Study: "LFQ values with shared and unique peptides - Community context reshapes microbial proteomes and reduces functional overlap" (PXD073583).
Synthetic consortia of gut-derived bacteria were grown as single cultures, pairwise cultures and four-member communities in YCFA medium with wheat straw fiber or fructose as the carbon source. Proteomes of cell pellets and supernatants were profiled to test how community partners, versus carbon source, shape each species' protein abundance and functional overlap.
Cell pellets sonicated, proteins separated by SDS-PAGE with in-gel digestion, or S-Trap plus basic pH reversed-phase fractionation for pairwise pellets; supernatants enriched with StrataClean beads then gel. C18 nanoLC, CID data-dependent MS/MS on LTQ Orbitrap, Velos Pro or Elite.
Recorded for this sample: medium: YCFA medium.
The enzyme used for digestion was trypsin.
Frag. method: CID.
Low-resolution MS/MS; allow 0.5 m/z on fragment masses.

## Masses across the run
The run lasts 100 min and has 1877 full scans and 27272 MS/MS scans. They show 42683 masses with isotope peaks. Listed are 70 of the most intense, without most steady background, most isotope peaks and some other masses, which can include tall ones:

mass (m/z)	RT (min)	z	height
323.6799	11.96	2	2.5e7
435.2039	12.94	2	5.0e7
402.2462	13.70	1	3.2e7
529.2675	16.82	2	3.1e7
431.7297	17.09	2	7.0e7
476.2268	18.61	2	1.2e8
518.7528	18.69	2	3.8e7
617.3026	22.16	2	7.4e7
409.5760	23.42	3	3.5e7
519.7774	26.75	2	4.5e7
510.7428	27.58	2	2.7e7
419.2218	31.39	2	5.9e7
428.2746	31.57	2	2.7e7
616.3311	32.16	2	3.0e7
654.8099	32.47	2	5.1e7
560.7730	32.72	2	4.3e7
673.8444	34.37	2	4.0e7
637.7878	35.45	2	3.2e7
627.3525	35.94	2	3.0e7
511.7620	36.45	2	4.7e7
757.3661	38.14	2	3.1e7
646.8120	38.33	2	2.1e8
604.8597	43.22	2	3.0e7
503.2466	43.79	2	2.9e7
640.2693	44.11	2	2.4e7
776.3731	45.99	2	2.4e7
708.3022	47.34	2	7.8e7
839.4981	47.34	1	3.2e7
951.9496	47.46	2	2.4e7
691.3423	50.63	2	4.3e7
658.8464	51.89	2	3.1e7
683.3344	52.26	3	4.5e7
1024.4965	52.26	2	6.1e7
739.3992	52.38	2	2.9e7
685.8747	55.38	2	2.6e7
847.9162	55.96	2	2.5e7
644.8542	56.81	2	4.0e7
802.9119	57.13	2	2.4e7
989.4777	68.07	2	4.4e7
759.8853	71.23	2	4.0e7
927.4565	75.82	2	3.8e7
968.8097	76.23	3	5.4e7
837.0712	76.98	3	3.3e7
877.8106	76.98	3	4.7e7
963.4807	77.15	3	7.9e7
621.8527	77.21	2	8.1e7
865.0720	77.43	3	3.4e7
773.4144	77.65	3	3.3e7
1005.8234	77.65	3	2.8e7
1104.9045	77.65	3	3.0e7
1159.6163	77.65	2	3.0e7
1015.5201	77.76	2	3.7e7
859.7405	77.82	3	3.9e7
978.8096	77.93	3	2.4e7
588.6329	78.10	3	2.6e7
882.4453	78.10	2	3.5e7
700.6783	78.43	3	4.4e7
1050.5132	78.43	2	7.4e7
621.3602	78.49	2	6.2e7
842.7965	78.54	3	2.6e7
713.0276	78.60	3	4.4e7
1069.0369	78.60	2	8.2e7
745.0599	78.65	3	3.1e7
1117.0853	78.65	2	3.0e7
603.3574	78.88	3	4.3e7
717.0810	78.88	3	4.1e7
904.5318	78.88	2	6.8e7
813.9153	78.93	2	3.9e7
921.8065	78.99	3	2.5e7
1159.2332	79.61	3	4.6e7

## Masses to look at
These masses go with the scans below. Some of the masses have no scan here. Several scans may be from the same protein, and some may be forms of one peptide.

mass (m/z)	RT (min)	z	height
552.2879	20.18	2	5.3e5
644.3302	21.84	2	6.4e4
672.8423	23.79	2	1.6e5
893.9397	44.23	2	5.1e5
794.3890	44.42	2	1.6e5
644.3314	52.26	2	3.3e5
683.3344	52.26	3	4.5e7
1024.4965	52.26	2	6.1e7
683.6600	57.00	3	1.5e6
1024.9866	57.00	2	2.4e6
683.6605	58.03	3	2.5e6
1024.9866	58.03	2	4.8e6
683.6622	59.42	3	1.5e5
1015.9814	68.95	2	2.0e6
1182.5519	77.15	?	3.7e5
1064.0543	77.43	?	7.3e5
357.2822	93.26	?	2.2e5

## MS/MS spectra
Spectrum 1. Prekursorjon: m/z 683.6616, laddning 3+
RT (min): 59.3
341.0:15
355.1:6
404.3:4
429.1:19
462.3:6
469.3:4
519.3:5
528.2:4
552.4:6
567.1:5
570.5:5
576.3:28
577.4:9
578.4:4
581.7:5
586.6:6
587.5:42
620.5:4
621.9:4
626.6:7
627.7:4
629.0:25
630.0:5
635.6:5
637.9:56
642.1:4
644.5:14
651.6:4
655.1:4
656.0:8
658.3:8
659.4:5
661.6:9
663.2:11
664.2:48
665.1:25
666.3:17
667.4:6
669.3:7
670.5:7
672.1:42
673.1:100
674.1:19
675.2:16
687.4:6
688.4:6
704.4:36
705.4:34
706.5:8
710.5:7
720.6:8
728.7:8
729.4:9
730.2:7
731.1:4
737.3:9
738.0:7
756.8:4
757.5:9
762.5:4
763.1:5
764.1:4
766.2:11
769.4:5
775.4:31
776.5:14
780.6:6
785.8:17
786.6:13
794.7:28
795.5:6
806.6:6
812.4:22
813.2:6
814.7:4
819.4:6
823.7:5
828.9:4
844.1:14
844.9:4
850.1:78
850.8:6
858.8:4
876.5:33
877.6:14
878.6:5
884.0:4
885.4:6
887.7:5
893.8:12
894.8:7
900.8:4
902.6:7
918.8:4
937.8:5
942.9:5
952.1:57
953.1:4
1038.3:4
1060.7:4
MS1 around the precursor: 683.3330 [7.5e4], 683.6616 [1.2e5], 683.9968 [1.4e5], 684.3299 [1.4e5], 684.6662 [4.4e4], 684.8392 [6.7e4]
Annotation: y4 at 404.3 | b4 at 462.3 | y6 at 576.3 | y6 13C at 577.4 | b11²⁺ at 587.5 | b12-H2O²⁺ at 629.0 | b12²⁺ at 637.9 | y13²⁺ at 644.5 | y14²⁺ at 673.1 | y7 at 704.4 | b14²⁺ at 737.3 | y15²⁺ or b15²⁺ at 766.2 | y8 at 775.4 | y8 13C at 776.5 | y16²⁺ at 794.7 | y9 at 876.5 | y9 13C at 877.6 | b19²⁺ at 952.1
Hits:
#1 FN[Deamidated]AQGWGPSNLTAQGDSAVK | 0.80
#2 FNAQ[Deamidated]GWGPSNLTAQGDSAVK | 0.15
Positional isomers that this scan does not fully resolve.
From: Arabinogalactan oligomer / maltooligosaccharide transport system substrate-binding protein (SAMN02745229_03142, A0A1M6BE07, Butyrivibrio fibrisolvens)

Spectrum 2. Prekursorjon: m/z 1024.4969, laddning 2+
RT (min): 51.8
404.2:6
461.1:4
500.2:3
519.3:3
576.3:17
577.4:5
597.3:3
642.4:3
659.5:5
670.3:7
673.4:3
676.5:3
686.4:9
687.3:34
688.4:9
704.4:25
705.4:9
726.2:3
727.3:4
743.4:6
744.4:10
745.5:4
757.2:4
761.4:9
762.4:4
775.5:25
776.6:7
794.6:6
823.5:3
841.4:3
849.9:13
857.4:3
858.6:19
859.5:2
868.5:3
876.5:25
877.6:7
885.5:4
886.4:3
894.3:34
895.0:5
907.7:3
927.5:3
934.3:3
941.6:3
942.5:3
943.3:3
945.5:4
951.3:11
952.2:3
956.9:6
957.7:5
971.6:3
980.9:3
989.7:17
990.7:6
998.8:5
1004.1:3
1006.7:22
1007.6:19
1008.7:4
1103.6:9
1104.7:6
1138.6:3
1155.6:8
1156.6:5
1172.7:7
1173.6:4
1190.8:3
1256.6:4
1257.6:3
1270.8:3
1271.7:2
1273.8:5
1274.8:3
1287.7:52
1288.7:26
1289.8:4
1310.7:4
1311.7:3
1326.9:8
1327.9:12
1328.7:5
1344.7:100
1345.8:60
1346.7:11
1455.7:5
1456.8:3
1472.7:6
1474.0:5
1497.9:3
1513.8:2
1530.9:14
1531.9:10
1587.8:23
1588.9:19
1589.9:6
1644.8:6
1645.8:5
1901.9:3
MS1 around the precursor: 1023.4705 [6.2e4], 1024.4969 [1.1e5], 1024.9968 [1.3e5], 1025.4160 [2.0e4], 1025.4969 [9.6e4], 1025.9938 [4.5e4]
Annotation: y4 at 404.2 | b5-H2O at 500.2 | y5 at 519.3 | y6 at 576.3 | y6 13C at 577.4 | y7-H2O or b6-H2O at 686.4 | b6-NH3 at 687.3 | b6-NH3 13C at 688.4 | b6 or y7 at 704.4 | b7-H2O at 743.4 | b7-NH3 at 744.4 | b7-NH3 13C at 745.5 | b7 at 761.4 | b7 13C at 762.4 | y8 at 775.5 | y8 13C at 776.6 | y16²⁺ at 794.6 | b8-NH3 at 841.4 | y17²⁺ or b8 at 858.6 | y9 at 876.5 | y9 13C at 877.6 | y18²⁺ at 894.3 | b9-H2O at 927.5 | b9 at 945.5 | y19²⁺ at 951.3 | y10-H2O at 971.6 | y10 at 989.7 | y10 13C at 990.7 | y11 at 1103.6 | y11 13C at 1104.7 | b11-NH3 at 1155.6 | b11-NH3 13C at 1156.6 | y12 at 1190.8 | b12-NH3 at 1256.6 | b12-NH3 13C at 1257.6 | y13-NH3 at 1270.8 | y13-NH3 13C at 1271.7 | b12 at 1273.8 | b12 13C at 1274.8 | y13 at 1287.7 | y13 13C at 1288.7 | y14 at 1344.7 | y14 13C at 1345.8 | b14-NH3 at 1455.7 | b14-NH3 13C at 1456.8 | b14 at 1472.7 | y15-NH3 at 1513.8 | y15 at 1530.9 | y15 13C at 1531.9 | y16 at 1587.8 | y16 13C at 1588.9 | b16 at 1644.8 | b16 13C at 1645.8 | b19 at 1901.9
Hits:
#1 FNAQGWGPSNLTAQGDSAVK | 0.99
From: Arabinogalactan oligomer / maltooligosaccharide transport system substrate-binding protein (SAMN02745229_03142, A0A1M6BE07, Butyrivibrio fibrisolvens)

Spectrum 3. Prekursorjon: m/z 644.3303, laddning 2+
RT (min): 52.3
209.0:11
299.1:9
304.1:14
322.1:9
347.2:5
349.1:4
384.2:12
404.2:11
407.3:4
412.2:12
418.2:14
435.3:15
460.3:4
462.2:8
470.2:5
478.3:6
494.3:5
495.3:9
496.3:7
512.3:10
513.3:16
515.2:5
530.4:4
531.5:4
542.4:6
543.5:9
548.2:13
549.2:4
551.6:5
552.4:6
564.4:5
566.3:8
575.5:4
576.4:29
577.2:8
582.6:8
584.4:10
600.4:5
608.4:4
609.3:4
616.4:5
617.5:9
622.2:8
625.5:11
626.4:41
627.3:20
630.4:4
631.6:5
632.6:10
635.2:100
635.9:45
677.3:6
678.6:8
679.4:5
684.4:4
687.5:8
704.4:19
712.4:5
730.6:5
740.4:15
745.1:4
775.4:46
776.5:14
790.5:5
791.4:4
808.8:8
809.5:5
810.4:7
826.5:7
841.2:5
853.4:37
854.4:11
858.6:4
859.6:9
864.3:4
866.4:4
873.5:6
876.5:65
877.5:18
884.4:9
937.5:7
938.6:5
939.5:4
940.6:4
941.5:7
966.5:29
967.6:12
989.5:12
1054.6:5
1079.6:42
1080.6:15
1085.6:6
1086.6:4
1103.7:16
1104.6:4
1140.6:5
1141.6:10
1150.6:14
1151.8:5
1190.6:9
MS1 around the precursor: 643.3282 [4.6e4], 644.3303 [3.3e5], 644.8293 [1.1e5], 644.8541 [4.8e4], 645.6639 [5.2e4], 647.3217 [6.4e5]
Relative to scan 2, the neutral mass is about 760.33 Da lighter. The two peak together, so the shorter may have broken off the longer in the ion source. Shared peaks include scan 2's y4, y6, y8, y9, y10, y11 and y12. Moved by the same mass: that scan's b12 to 513.3 (b5 here), b14 to 712.4 (b7 here), b16 to 884.4 (b9 here), b19 to 1141.6 (b12 here).
Annotation: b3 at 299.1 | a4 at 384.2 | y4 at 404.2 | b4 at 412.2 | b5-H2O at 495.3 | b5 at 513.3 | y11²⁺ at 552.4 | b6-H2O at 566.3 | y6 at 576.4 | y6 13C at 577.2 | b6 at 584.4 | precursor-H2O²⁺ at 635.2 | y7 at 704.4 | b7 at 712.4 | y8 at 775.4 | y8 13C at 776.5 | b9-H2O at 866.4 | y9 at 876.5 | y9 13C at 877.5 | b9 at 884.4 | y10 at 989.5 | y11-H2O at 1085.6 | y11 at 1103.7 | y11 13C at 1104.6 | b12 at 1141.6 | y12 at 1190.6
Hits:
#1 PSNLTAQGDSAVK | 0.99
From: Arabinogalactan oligomer / maltooligosaccharide transport system substrate-binding protein (SAMN02745229_03142, A0A1M6BE07, Butyrivibrio fibrisolvens)

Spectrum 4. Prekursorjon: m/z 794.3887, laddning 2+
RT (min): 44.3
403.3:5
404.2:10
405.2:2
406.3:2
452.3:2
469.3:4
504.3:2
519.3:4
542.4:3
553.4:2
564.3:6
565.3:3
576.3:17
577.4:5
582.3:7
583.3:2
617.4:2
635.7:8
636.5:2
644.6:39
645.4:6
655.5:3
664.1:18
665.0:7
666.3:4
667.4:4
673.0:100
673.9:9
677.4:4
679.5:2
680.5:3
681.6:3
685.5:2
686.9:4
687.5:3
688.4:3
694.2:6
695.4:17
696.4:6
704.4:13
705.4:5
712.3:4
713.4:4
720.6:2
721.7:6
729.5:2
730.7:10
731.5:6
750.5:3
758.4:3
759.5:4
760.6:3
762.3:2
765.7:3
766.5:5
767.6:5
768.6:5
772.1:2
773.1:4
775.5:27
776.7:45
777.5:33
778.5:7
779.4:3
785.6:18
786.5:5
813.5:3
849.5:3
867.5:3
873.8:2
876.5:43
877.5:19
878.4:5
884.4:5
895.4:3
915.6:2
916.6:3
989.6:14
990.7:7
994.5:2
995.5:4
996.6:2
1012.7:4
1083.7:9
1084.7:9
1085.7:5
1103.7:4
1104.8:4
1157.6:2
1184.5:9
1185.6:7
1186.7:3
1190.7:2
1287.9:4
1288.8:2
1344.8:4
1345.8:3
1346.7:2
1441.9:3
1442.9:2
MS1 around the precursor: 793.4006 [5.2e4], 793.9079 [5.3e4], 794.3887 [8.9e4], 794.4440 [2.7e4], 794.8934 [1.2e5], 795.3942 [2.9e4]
Compared with scan 3, this peptide measures about 300.12 Da heavier. Shared peaks include that scan's y4, y6, y7, y8, y9, y10, y11 and y12. Moved by the same mass: that scan's b4 to 712.3 (b7 here), b5 to 813.5 (b8 here), b6 to 884.4 (b9 here), b7 to 1012.7 (b10 here), b9 to 1184.5 (b12 here).
Annotation: y4 at 404.2 | y4 13C at 405.2 | y5 at 519.3 | y6 at 576.3 | y6 13C at 577.4 | b6-NH3 at 582.3 | b6-NH3 13C at 583.3 | y13²⁺ at 644.6 | y14-H2O²⁺ at 664.1 | y14²⁺ at 673.0 | b7-NH3 at 695.4 | b7-NH3 13C at 696.4 | y7 at 704.4 | y7 13C at 705.4 | b7 at 712.3 | y8-NH3 at 758.4 | y8 at 775.5 | precursor-H2O²⁺ at 785.6 | b8 at 813.5 | b9-NH3 at 867.5 | y9 at 876.5 | y9 13C at 877.5 | b9 at 884.4 | y10 at 989.6 | y10 13C at 990.7 | b10-H2O at 994.5 | b10-NH3 at 995.5 | b10-NH3 13C at 996.6 | b10 at 1012.7 | y11 at 1103.7 | y11 13C at 1104.8 | b12 at 1184.5 | b12 13C at 1185.6 | y12 at 1190.7
Hits:
#1 GWGPSNLTAQGDSAVK | 0.99
From: Arabinogalactan oligomer / maltooligosaccharide transport system substrate-binding protein (SAMN02745229_03142, A0A1M6BE07, Butyrivibrio fibrisolvens)

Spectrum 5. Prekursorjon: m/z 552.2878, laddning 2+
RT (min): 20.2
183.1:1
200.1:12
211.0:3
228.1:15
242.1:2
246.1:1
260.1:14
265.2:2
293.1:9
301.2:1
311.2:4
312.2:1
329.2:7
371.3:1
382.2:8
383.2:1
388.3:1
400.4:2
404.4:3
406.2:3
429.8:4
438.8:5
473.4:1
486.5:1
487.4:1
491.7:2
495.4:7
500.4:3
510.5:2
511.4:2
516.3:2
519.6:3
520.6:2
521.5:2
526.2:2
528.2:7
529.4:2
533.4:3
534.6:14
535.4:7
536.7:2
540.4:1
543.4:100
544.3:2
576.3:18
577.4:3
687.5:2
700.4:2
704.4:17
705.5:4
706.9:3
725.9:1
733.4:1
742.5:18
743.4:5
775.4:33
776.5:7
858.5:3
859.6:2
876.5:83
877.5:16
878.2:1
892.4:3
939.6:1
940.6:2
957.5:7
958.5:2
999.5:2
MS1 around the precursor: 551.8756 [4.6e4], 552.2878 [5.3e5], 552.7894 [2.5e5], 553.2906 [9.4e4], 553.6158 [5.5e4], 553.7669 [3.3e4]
Against scan 3, the neutral mass is about 184.09 Da lighter. Recurring here: scan 3's y4, y6, y7, y8 and y9. Moved by the same mass: that scan's b4 to 228.1 (b2 here), b5 to 329.2 (b3 here), b6 to 400.4 (b4 here), b7 to 528.2 (b5 here), b9 to 700.4 (b7 here).
Annotation: a2 at 200.1 | b2 at 228.1 | y5²⁺ at 260.1 | b3-H2O at 311.2 | b3 at 329.2 | b4-H2O at 382.2 | b4 at 400.4 | y4 at 404.4 | y9²⁺ at 438.8 | y10²⁺ at 495.4 | a5 at 500.4 | b5-NH3 at 511.4 | b5 at 528.2 | precursor-H2O²⁺ at 543.4 | y6 at 576.3 | y6 13C at 577.4 | y7-NH3 at 687.5 | b7 at 700.4 | y7 at 704.4 | y7 13C at 705.5 | y8 at 775.4 | y8 13C at 776.5 | y9 at 876.5 | y9 13C at 877.5 | b10 at 957.5 | b10 13C at 958.5
Hits:
#1 NLTAQGDSAVK | 0.99
From: Arabinogalactan oligomer / maltooligosaccharide transport system substrate-binding protein (SAMN02745229_03142, A0A1M6BE07, Butyrivibrio fibrisolvens)

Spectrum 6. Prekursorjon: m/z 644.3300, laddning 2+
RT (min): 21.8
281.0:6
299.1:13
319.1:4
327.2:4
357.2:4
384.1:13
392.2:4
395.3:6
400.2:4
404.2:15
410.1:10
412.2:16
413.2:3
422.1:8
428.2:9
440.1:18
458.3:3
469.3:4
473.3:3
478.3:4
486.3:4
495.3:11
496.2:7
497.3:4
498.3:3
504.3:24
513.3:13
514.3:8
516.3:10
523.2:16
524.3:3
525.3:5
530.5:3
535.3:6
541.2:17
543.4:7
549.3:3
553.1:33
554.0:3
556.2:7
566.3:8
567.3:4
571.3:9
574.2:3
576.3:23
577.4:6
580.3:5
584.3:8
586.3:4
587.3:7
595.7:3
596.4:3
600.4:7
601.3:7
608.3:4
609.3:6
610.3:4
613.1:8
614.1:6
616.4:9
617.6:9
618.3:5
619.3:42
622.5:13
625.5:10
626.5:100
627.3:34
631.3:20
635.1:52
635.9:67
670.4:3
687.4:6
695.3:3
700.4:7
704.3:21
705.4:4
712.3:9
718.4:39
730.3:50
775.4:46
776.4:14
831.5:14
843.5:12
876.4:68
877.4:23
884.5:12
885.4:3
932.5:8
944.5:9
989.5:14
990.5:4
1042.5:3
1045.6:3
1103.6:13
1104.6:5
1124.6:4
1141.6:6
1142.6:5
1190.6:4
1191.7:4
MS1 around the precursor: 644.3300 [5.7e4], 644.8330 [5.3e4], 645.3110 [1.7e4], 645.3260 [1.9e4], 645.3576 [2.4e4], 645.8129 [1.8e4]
Same precursor as scan 3, but 30 min earlier. Shared peaks include that scan's y4, y6, y7, y8, y9, y10, y11 and y12.
Annotation: b3-H2O at 281.0 | b3 at 299.1 | a4 at 384.1 | b4-NH3 at 395.3 | y4 at 404.2 | b4 at 412.2 | b4 13C at 413.2 | b5-H2O at 495.3 | b5 at 513.3 | b6-H2O at 566.3 | y6 at 576.3 | y6 13C at 577.4 | b6 at 584.3 | precursor-H2O²⁺ at 635.1 | y7-NH3 at 687.4 | b7-NH3 at 695.3 | y7 at 704.3 | y7 13C at 705.4 | b7 at 712.3 | y8 at 775.4 | y8 13C at 776.4 | y9 at 876.4 | y9 13C at 877.4 | b9 at 884.5 | b9 13C at 885.4 | y10 at 989.5 | y10 13C at 990.5 | b11 at 1042.5 | y11 at 1103.6 | y11 13C at 1104.6 | b12-NH3 at 1124.6 | b12 at 1141.6 | b12 13C at 1142.6 | y12 at 1190.6 | y12 13C at 1191.7
Hits:
#1 PSNLTAQGDSAVK | 0.99
From: Arabinogalactan oligomer / maltooligosaccharide transport system substrate-binding protein (SAMN02745229_03142, A0A1M6BE07, Butyrivibrio fibrisolvens)

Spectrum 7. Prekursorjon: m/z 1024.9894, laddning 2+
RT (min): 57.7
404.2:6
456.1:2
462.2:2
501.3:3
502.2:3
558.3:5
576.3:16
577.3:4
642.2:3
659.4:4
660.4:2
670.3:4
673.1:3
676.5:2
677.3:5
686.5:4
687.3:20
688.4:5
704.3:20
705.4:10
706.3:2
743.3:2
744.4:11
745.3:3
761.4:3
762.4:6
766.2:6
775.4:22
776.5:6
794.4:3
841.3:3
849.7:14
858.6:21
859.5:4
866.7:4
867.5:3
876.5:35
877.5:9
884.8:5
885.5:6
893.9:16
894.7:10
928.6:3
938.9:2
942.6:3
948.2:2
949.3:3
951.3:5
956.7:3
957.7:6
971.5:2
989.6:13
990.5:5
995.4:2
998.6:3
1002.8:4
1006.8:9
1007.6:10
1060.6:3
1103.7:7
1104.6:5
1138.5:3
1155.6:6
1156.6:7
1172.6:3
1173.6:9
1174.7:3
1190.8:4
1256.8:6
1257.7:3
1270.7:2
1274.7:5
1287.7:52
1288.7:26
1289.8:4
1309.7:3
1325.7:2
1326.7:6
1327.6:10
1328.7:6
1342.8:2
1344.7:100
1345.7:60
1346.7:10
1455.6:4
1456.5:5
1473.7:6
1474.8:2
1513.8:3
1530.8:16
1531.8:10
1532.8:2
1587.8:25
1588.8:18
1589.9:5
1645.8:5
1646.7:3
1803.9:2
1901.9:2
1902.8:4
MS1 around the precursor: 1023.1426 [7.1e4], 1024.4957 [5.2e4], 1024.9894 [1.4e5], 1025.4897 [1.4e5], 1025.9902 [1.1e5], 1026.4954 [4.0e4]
Relative to scan 2, the neutral mass is about 0.98 Da heavier. Shared peaks include scan 2's y9, y10, y11, y13, y14, y16, y16²⁺ and y18²⁺.
Annotation: y4 at 404.2 | b4 at 462.2 | y6-H2O at 558.3 | y6 at 576.3 | y6 13C at 577.3 | a6 at 677.3 | y7-H2O at 686.5 | b6-H2O or y7-NH3 at 687.3 | y7 at 704.3 | b7-H2O at 744.4 | b7 at 762.4 | y8 at 775.4 | y8 13C at 776.5 | y16²⁺ at 794.4 | y17-H2O²⁺ at 849.7 | y17²⁺ at 858.6 | y9 at 876.5 | y9 13C at 877.5 | y18²⁺ at 893.9 | b9-H2O at 928.6 | y10-H2O at 971.5 | y10 at 989.6 | y10 13C at 990.5 | b10 at 1060.6 | y11 at 1103.7 | y11 13C at 1104.6 | b11-H2O at 1155.6 | b11-NH3 at 1156.6 | y12-H2O at 1172.6 | b11 or y12-NH3 at 1173.6 | y13-NH3 at 1270.7 | b12 at 1274.7 | y13 at 1287.7 | y13 13C at 1288.7 | y14-H2O at 1326.7 | b13-H2O or y14-NH3 at 1327.6 | y14 at 1344.7 | b14-H2O at 1455.6 | b14 at 1473.7 | b14 13C at 1474.8 | y15 or b15 at 1530.8 | y16 at 1587.8 | y16 13C at 1588.8 | b16 at 1645.8 | b16 13C at 1646.7 | b18 at 1803.9 | y19 at 1901.9 | b19 at 1902.8
Hits:
#1 FN[Deamidated]AQGWGPSNLTAQGDSAVK | 0.95
From: Arabinogalactan oligomer / maltooligosaccharide transport system substrate-binding protein (SAMN02745229_03142, A0A1M6BE07, Butyrivibrio fibrisolvens)

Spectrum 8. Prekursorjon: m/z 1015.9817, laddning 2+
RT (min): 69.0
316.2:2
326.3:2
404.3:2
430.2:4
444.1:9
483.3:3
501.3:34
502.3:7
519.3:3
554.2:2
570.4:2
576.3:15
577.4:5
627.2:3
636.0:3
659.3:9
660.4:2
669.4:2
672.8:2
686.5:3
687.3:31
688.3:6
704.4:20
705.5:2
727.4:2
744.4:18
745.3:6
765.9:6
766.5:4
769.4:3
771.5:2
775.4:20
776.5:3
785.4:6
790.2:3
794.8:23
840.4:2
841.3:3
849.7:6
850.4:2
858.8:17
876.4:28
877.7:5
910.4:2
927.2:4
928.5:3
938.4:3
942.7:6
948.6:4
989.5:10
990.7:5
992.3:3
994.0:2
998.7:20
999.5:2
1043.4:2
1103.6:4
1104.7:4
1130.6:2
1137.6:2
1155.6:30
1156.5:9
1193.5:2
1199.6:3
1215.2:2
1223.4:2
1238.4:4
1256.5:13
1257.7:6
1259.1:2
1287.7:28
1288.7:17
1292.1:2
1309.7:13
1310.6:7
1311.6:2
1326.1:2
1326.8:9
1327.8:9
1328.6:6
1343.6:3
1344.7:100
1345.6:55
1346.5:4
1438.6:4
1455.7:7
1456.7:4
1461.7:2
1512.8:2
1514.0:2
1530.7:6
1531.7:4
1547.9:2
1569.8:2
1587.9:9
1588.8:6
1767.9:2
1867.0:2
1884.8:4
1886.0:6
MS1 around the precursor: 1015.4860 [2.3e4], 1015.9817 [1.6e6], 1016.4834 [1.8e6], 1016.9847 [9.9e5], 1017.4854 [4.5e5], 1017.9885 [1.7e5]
Compared with scan 2, the neutral mass is about 17.03 Da lighter. The peaks in common include scan 2's y9, y10, y11, y13, y14, y15, y16 and y16²⁺. Moved by the same mass: that scan's b7 to 744.4, b9 to 928.5, b12 to 1256.5, b14 to 1455.7, b19 to 1884.8.
Annotation: b3 at 316.2 | y4 at 404.3 | b4 at 444.1 | b5-H2O at 483.3 | b5 at 501.3 | y5 at 519.3 | y6 at 576.3 | y6 13C at 577.4 | a6 at 659.3 | b6-H2O at 669.4 | b6 at 687.3 | b6 13C at 688.3 | y7 at 704.4 | y7 13C at 705.5 | b7-NH3 at 727.4 | b7 at 744.4 | b7 13C at 745.3 | y15²⁺ at 765.9 | y8 at 775.4 | y8 13C at 776.5 | y16²⁺ at 794.8 | b8 at 841.3 | y17²⁺ at 858.8 | y9 at 876.4 | b9-H2O at 910.4 | b9 at 928.5 | y10 at 989.5 | y11 at 1103.6 | y11 13C at 1104.7 | b11-H2O at 1137.6 | b11 at 1155.6 | b11 13C at 1156.5 | b12 at 1256.5 | y13 at 1287.7 | y13 13C at 1288.7 | b13-H2O at 1309.7 | y14 at 1344.7 | y14 13C at 1345.6 | b14 at 1455.7 | b14 13C at 1456.7 | y15 at 1530.7 | y15 13C at 1531.7 | y16-H2O at 1569.8 | y16 at 1587.9 | y16 13C at 1588.8 | b18-H2O at 1767.9 | b19 at 1884.8 | b19 13C at 1886.0
Hits:
#1 FN[Ammonia-loss]AQGWGPSNLTAQGDSAVK | 0.60
#2 FNAQ[Ammonia-loss]GWGPSNLTAQGDSAVK | 0.10
#3 anything else | 0.30
Positional isomers that this scan does not fully resolve.
From: Arabinogalactan oligomer / maltooligosaccharide transport system substrate-binding protein (SAMN02745229_03142, A0A1M6BE07, Butyrivibrio fibrisolvens), if the peptide is right

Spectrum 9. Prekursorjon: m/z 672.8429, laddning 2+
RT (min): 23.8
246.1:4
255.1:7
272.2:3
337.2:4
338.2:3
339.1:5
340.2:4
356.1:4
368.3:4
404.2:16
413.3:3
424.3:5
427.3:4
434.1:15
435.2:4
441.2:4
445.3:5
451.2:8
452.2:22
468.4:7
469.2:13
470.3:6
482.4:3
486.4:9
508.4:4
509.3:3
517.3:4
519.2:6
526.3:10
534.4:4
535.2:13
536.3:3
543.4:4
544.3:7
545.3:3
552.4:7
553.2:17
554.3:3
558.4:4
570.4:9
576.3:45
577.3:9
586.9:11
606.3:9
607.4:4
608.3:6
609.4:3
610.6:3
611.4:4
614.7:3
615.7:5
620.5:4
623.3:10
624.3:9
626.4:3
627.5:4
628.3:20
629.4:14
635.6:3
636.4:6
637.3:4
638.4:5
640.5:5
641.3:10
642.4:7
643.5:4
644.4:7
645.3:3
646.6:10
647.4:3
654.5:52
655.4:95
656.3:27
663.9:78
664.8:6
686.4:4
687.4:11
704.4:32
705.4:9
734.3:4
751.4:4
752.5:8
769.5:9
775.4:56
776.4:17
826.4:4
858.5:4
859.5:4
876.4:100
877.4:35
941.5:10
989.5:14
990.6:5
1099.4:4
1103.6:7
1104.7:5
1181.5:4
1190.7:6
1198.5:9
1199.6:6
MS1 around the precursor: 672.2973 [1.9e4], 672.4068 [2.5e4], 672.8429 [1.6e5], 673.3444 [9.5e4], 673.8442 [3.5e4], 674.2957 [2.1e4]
Against scan 3, the neutral mass is about 57.03 Da heavier. Recurring here: scan 3's y4, y6, y7, y8, y9, y10, y11 and y12. Shifted by that mass: that scan's b3 to 356.1 (b4 here), b4 to 469.2 (b5 here), b5 to 570.4 (b6 here), b6 to 641.3 (b7 here), b7 to 769.5 (b8 here).
Annotation: y2 at 246.1 | b4-NH3 at 339.1 | b4 at 356.1 | y4 at 404.2 | a5 at 441.2 | b5-H2O at 451.2 | b5-NH3 at 452.2 | b5 at 469.2 | y10-H2O²⁺ at 486.4 | y5 at 519.2 | b6-NH3 at 553.2 | b6-NH3 13C at 554.3 | y6-H2O at 558.4 | b6 at 570.4 | y6 at 576.3 | y6 13C at 577.3 | y12-H2O²⁺ at 586.9 | b7-H2O at 623.3 | b7 at 641.3 | precursor-H2O²⁺ at 663.9 | y7-NH3 at 687.4 | y7 at 704.4 | y7 13C at 705.4 | b8-H2O at 751.4 | b8 at 769.5 | y8 at 775.4 | y8 13C at 776.4 | b9 at 826.4 | y9-H2O at 858.5 | y9-NH3 at 859.5 | y9 at 876.4 | y9 13C at 877.4 | b10 at 941.5 | y10 at 989.5 | y10 13C at 990.6 | b12 at 1099.4 | y11 at 1103.6 | y11 13C at 1104.7 | b13-NH3 at 1181.5 | y12 at 1190.7 | b13 at 1198.5 | b13 13C at 1199.6
Hits:
#1 GPSNLTAQGDSAVK | 0.99
From: Arabinogalactan oligomer / maltooligosaccharide transport system substrate-binding protein (SAMN02745229_03142, A0A1M6BE07, Butyrivibrio fibrisolvens)

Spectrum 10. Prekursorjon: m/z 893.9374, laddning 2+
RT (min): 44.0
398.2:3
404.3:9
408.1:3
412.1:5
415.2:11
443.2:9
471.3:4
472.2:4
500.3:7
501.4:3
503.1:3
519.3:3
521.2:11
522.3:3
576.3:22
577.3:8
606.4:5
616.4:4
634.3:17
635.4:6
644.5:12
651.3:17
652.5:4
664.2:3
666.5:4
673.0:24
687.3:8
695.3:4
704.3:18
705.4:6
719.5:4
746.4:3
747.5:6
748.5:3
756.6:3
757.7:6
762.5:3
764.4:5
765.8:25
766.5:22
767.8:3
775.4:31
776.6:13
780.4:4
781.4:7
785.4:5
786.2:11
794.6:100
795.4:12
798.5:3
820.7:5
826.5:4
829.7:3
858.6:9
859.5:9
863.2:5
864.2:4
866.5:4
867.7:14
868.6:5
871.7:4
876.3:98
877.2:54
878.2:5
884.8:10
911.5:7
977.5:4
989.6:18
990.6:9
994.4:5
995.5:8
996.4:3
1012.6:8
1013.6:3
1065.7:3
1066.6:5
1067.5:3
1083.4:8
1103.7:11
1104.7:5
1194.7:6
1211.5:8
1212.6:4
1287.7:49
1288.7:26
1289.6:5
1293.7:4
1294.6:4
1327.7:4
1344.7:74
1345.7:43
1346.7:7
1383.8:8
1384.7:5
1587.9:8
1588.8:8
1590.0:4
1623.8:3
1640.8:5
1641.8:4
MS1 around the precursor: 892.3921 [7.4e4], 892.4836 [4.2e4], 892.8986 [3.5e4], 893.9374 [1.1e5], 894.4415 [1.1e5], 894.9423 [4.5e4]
Compared with scan 4, the neutral mass is about 199.10 Da heavier. Recurring here: scan 4's y6, y7, y8, y9, y10, y11, y13²⁺ and y14²⁺. Moved by the same mass: that scan's b7 to 911.5 (b9 here), b8 to 1012.6 (b10 here), b10 to 1211.5 (b12 here), b12 to 1383.8 (b14 here).
Annotation: y4 at 404.3 | a4 at 415.2 | b4 at 443.2 | b5 at 500.3 | y5 at 519.3 | y6 at 576.3 | y6 13C at 577.3 | y13²⁺ at 644.5 | y14²⁺ at 673.0 | y7-NH3 at 687.3 | y7 at 704.3 | y7 13C at 705.4 | y15²⁺ at 765.8 | y8 at 775.4 | y8 13C at 776.6 | b8-H2O at 780.4 | b8-NH3 at 781.4 | y16²⁺ at 794.6 | b8 at 798.5 | y17²⁺ or y9-H2O at 858.6 | y9-NH3 at 859.5 | y9 at 876.3 | y9 13C at 877.2 | precursor-H2O²⁺ at 884.8 | b9 at 911.5 | y10 at 989.6 | y10 13C at 990.6 | b10-H2O at 994.4 | b10-NH3 at 995.5 | b10-NH3 13C at 996.4 | b10 at 1012.6 | b10 13C at 1013.6 | y11 at 1103.7 | y11 13C at 1104.7 | b12-NH3 at 1194.7 | b12 at 1211.5 | b12 13C at 1212.6 | y13 at 1287.7 | y13 13C at 1288.7 | y14-NH3 at 1327.7 | y14 at 1344.7 | y14 13C at 1345.7 | b14 at 1383.8 | b14 13C at 1384.7 | y16 at 1587.9 | y16 13C at 1588.8 | b17-NH3 at 1623.8 | b17 at 1640.8 | b17 13C at 1641.8
Hits:
#1 AQGWGPSNLTAQGDSAVK | 0.99
From: Arabinogalactan oligomer / maltooligosaccharide transport system substrate-binding protein (SAMN02745229_03142, A0A1M6BE07, Butyrivibrio fibrisolvens)

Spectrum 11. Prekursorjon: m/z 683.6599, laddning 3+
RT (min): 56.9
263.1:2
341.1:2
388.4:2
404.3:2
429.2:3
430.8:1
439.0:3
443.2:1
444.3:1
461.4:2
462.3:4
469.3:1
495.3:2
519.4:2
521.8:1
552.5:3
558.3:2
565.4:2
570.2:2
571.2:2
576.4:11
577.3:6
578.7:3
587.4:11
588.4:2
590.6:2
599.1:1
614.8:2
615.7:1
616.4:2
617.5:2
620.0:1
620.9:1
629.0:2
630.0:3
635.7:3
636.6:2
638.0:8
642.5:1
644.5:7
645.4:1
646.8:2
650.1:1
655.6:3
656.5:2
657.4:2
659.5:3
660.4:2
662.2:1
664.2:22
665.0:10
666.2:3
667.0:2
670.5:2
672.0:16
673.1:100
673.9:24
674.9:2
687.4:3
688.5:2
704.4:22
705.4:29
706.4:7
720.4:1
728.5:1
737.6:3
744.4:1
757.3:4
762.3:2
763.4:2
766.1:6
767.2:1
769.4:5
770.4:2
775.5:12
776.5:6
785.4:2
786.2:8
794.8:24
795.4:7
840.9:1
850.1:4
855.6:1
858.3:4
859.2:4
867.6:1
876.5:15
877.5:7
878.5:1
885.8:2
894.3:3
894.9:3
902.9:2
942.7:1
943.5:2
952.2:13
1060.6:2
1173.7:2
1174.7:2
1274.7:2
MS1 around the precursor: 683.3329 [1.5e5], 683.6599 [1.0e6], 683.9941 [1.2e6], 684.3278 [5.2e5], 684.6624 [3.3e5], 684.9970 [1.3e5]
Same neutral mass as scan 7, at another charge. Recurring here: that scan's b4, b7, b12, y6, y7, y8, y9 and y16²⁺.
Annotation: y9²⁺ at 439.0 | b4 at 462.3 | y11²⁺ at 552.5 | y6 at 576.4 | y6 13C at 577.3 | b12²⁺ at 638.0 | y13²⁺ at 644.5 | y14²⁺ at 673.1 | y7 at 704.4 | b6 at 705.4 | b6 13C at 706.4 | b14²⁺ at 737.6 | b7 at 762.3 | y8 at 775.5 | y8 13C at 776.5 | y16²⁺ at 794.8 | y9 at 876.5 | y9 13C at 877.5 | b19²⁺ at 952.2 | b12 at 1274.7
Hits:
#1 FN[Deamidated]AQGWGPSNLTAQGDSAVK | 0.85
#2 FNAQ[Deamidated]GWGPSNLTAQGDSAVK | 0.10
Positional isomers that this scan does not fully resolve.
From: Arabinogalactan oligomer / maltooligosaccharide transport system substrate-binding protein (SAMN02745229_03142, A0A1M6BE07, Butyrivibrio fibrisolvens)

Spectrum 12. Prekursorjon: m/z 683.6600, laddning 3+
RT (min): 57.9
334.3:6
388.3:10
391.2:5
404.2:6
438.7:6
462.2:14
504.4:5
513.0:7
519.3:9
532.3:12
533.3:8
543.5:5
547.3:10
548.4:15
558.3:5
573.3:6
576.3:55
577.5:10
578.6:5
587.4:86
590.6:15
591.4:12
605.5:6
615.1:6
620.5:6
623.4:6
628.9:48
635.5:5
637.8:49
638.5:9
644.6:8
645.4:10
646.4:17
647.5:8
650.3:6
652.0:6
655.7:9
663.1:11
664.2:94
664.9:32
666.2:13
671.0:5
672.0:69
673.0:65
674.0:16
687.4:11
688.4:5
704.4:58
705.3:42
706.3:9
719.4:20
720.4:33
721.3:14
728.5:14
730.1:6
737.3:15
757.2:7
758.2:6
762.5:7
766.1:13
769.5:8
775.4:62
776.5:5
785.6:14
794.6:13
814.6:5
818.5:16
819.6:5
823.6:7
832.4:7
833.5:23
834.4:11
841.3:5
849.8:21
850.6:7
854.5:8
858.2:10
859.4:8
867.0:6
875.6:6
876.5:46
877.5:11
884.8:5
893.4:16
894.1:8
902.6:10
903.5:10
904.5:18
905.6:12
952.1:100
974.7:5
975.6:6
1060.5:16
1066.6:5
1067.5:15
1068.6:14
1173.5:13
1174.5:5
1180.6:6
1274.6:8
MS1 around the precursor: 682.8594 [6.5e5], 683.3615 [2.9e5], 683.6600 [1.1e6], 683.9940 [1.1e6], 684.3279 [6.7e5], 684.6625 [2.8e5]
Same precursor as scan 11. The peaks in common include that scan's b14²⁺, b19²⁺, y6, y7, y8, y9, y13²⁺ and y16²⁺.
Annotation: b3 at 334.3 | y8²⁺ at 388.3 | y4 at 404.2 | b4 at 462.2 | y5 at 519.3 | y6-H2O at 558.3 | y6 at 576.3 | y6 13C at 577.5 | b11²⁺ at 587.4 | b12-H2O²⁺ at 628.9 | b12²⁺ at 637.8 | y13²⁺ at 644.6 | y7-NH3 or b6-H2O at 687.4 | y7 at 704.4 | b14-H2O²⁺ at 728.5 | b14²⁺ at 737.3 | y15²⁺ or b15²⁺ at 766.1 | y8 at 775.4 | y8 13C at 776.5 | y16²⁺ at 794.6 | b16²⁺ at 823.6 | b17²⁺ at 867.0 | y9 at 876.5 | y9 13C at 877.5 | b18²⁺ at 902.6 | b19²⁺ at 952.1 | b10 at 1060.5 | b11 at 1173.5 | b11 13C at 1174.5 | b12 at 1274.6
Hits:
#1 FN[Deamidated]AQGWGPSNLTAQGDSAVK | 0.85
#2 FNAQ[Deamidated]GWGPSNLTAQGDSAVK | 0.10
Positional isomers that this scan does not fully resolve.
From: Arabinogalactan oligomer / maltooligosaccharide transport system substrate-binding protein (SAMN02745229_03142, A0A1M6BE07, Butyrivibrio fibrisolvens)

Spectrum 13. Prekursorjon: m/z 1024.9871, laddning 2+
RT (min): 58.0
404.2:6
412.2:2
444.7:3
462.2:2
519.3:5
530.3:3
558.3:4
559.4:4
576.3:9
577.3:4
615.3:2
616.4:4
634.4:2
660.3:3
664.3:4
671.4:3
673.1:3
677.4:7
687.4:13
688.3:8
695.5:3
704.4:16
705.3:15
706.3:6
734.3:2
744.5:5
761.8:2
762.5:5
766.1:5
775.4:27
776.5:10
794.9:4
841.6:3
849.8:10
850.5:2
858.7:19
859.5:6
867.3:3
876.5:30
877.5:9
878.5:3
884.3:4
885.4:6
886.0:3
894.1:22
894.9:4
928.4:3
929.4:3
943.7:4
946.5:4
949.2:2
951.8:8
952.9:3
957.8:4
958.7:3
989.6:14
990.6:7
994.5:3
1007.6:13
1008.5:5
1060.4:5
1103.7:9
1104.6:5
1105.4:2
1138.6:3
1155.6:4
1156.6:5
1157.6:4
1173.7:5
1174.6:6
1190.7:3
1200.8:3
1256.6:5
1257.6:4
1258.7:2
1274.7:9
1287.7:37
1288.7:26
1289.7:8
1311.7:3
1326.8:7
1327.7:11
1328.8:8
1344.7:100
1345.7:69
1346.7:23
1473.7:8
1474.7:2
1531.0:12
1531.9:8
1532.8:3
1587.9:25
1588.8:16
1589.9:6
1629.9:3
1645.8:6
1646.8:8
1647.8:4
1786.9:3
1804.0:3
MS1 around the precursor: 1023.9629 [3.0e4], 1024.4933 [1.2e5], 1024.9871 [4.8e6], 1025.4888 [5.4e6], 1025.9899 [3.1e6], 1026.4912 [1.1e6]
The same neutral mass as scan 12, in a different charge state and at about the same time. Shared peaks include scan 12's b4, b12, y4, y6, y7, y8 and y9.
Annotation: y4 at 404.2 | b4 at 462.2 | y6-H2O at 558.3 | y6-NH3 at 559.4 | y6 at 576.3 | y6 13C at 577.3 | a6 at 677.4 | b6-H2O or y7-NH3 at 687.4 | y7 at 704.4 | b7 at 762.5 | y8 at 775.4 | y8 13C at 776.5 | y17²⁺ at 858.7 | y9 at 876.5 | y9 13C at 877.5 | y18²⁺ at 894.1 | b9-H2O at 928.4 | b9 at 946.5 | y10 at 989.6 | y10 13C at 990.6 | y11 at 1103.7 | y11 13C at 1104.6 | b11-H2O at 1155.6 | b11-NH3 at 1156.6 | b11-NH3 13C at 1157.6 | y12 at 1190.7 | b12-H2O at 1256.6 | b12 at 1274.7 | y13 at 1287.7 | y13 13C at 1288.7 | y14-H2O at 1326.8 | y14-NH3 or b13-H2O at 1327.7 | y14 at 1344.7 | b14 at 1473.7 | b14 13C at 1474.7 | y16 at 1587.9 | y16 13C at 1588.8 | b16 at 1645.8 | b18 at 1804.0
Hits:
#1 FN[Deamidated]AQGWGPSNLTAQGDSAVK | 0.90
#2 FNAQ[Deamidated]GWGPSNLTAQGDSAVK | 0.05
Positional isomers that this scan does not fully resolve.
From: Arabinogalactan oligomer / maltooligosaccharide transport system substrate-binding protein (SAMN02745229_03142, A0A1M6BE07, Butyrivibrio fibrisolvens)

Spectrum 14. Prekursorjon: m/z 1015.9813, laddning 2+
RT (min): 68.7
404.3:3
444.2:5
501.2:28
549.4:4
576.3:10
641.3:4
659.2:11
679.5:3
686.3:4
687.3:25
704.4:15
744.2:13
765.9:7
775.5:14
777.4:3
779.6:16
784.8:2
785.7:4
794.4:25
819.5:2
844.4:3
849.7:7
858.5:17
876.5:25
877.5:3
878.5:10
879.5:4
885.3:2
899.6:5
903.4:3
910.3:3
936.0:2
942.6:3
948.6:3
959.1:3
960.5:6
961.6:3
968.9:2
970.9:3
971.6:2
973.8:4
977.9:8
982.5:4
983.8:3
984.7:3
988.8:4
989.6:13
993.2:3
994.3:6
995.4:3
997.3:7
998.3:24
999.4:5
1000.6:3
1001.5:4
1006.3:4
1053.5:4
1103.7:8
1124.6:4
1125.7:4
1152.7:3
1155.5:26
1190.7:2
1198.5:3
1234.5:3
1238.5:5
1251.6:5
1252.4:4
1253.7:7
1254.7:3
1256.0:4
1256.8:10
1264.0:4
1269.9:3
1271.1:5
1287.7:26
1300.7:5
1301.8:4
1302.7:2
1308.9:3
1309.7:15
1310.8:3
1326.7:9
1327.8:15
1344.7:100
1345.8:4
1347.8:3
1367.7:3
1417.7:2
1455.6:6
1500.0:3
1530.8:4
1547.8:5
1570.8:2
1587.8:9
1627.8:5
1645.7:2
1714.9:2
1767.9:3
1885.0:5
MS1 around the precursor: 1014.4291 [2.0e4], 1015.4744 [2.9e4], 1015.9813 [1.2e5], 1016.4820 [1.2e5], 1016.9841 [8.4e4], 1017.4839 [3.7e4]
Annotation: y4 at 404.3 | b4 at 444.2 | b5 at 501.2 | y6 at 576.3 | a6 at 659.2 | y7-H2O at 686.3 | b6 at 687.3 | y7 at 704.4 | b7 at 744.2 | y15²⁺ at 765.9 | y8 at 775.5 | y16²⁺ at 794.4 | y9-H2O or y17²⁺ at 858.5 | y9 at 876.5 | y9 13C at 877.5 | y10-H2O at 971.6 | y10 at 989.6 | y11 at 1103.7 | b11 at 1155.5 | y12 at 1190.7 | b12-H2O at 1238.5 | y13 at 1287.7 | b13-H2O at 1309.7 | y14-H2O at 1326.7 | b13 or y14-NH3 at 1327.8 | y14 at 1344.7 | y14 13C at 1345.8 | b14 at 1455.6 | y15 at 1530.8 | y16-NH3 at 1570.8 | y16 at 1587.8 | b16 at 1627.8 | b17 at 1714.9 | b18-H2O at 1767.9 | b19 at 1885.0
Hits:
#1 FN[Ammonia-loss]AQGWGPSNLTAQGDSAVK | 0.45
#2 FNAQ[Ammonia-loss]GWGPSNLTAQGDSAVK | 0.25
#3 anything else | 0.30
Positional isomers that this scan does not fully resolve.
From: Arabinogalactan oligomer / maltooligosaccharide transport system substrate-binding protein (SAMN02745229_03142, A0A1M6BE07, Butyrivibrio fibrisolvens), if the peptide is right

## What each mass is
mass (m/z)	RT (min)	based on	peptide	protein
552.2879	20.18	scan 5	NLTAQGDSAVK	Arabinogalactan oligomer / maltooligosaccharide transport system substrate-binding protein (A0A1M6BE07)
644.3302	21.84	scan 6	PSNLTAQGDSAVK	Arabinogalactan oligomer / maltooligosaccharide transport system substrate-binding protein (A0A1M6BE07)
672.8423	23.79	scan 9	GPSNLTAQGDSAVK	Arabinogalactan oligomer / maltooligosaccharide transport system substrate-binding protein (A0A1M6BE07)
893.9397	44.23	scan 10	AQGWGPSNLTAQGDSAVK	Arabinogalactan oligomer / maltooligosaccharide transport system substrate-binding protein (A0A1M6BE07)
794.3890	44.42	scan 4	GWGPSNLTAQGDSAVK	Arabinogalactan oligomer / maltooligosaccharide transport system substrate-binding protein (A0A1M6BE07)
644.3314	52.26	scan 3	PSNLTAQGDSAVK	Arabinogalactan oligomer / maltooligosaccharide transport system substrate-binding protein (A0A1M6BE07)
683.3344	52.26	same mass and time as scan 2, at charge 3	FNAQGWGPSNLTAQGDSAVK	Arabinogalactan oligomer / maltooligosaccharide transport system substrate-binding protein (A0A1M6BE07)
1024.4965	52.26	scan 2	FNAQGWGPSNLTAQGDSAVK	Arabinogalactan oligomer / maltooligosaccharide transport system substrate-binding protein (A0A1M6BE07)
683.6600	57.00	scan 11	FN[Deamidated]AQGWGPSNLTAQGDSAVK (site uncertain)	Arabinogalactan oligomer / maltooligosaccharide transport system substrate-binding protein (A0A1M6BE07)
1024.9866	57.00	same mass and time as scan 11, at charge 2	FN[Deamidated]AQGWGPSNLTAQGDSAVK (site uncertain)	Arabinogalactan oligomer / maltooligosaccharide transport system substrate-binding protein (A0A1M6BE07)
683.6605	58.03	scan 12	FN[Deamidated]AQGWGPSNLTAQGDSAVK (site uncertain)	Arabinogalactan oligomer / maltooligosaccharide transport system substrate-binding protein (A0A1M6BE07)
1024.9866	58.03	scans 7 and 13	FN[Deamidated]AQGWGPSNLTAQGDSAVK	Arabinogalactan oligomer / maltooligosaccharide transport system substrate-binding protein (A0A1M6BE07)
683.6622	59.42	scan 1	FN[Deamidated]AQGWGPSNLTAQGDSAVK (site uncertain)	Arabinogalactan oligomer / maltooligosaccharide transport system substrate-binding protein (A0A1M6BE07)
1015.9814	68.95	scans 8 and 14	FN[Ammonia-loss]AQGWGPSNLTAQGDSAVK (uncertain)	Arabinogalactan oligomer / maltooligosaccharide transport system substrate-binding protein (A0A1M6BE07), if the peptide is right
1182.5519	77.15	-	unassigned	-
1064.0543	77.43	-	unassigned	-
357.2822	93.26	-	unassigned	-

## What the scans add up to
- Scans 1, 2, 3, 4, 5, 6, 7, 9, 10, 11, 12 and 13: 6 peptides of Arabinogalactan oligomer / maltooligosaccharide transport system substrate-binding protein (SAMN02745229_03142, A0A1M6BE07, Butyrivibrio fibrisolvens). These scans cover residues 367-386 of its 452 residues. Scans 8 and 14 may belong here too.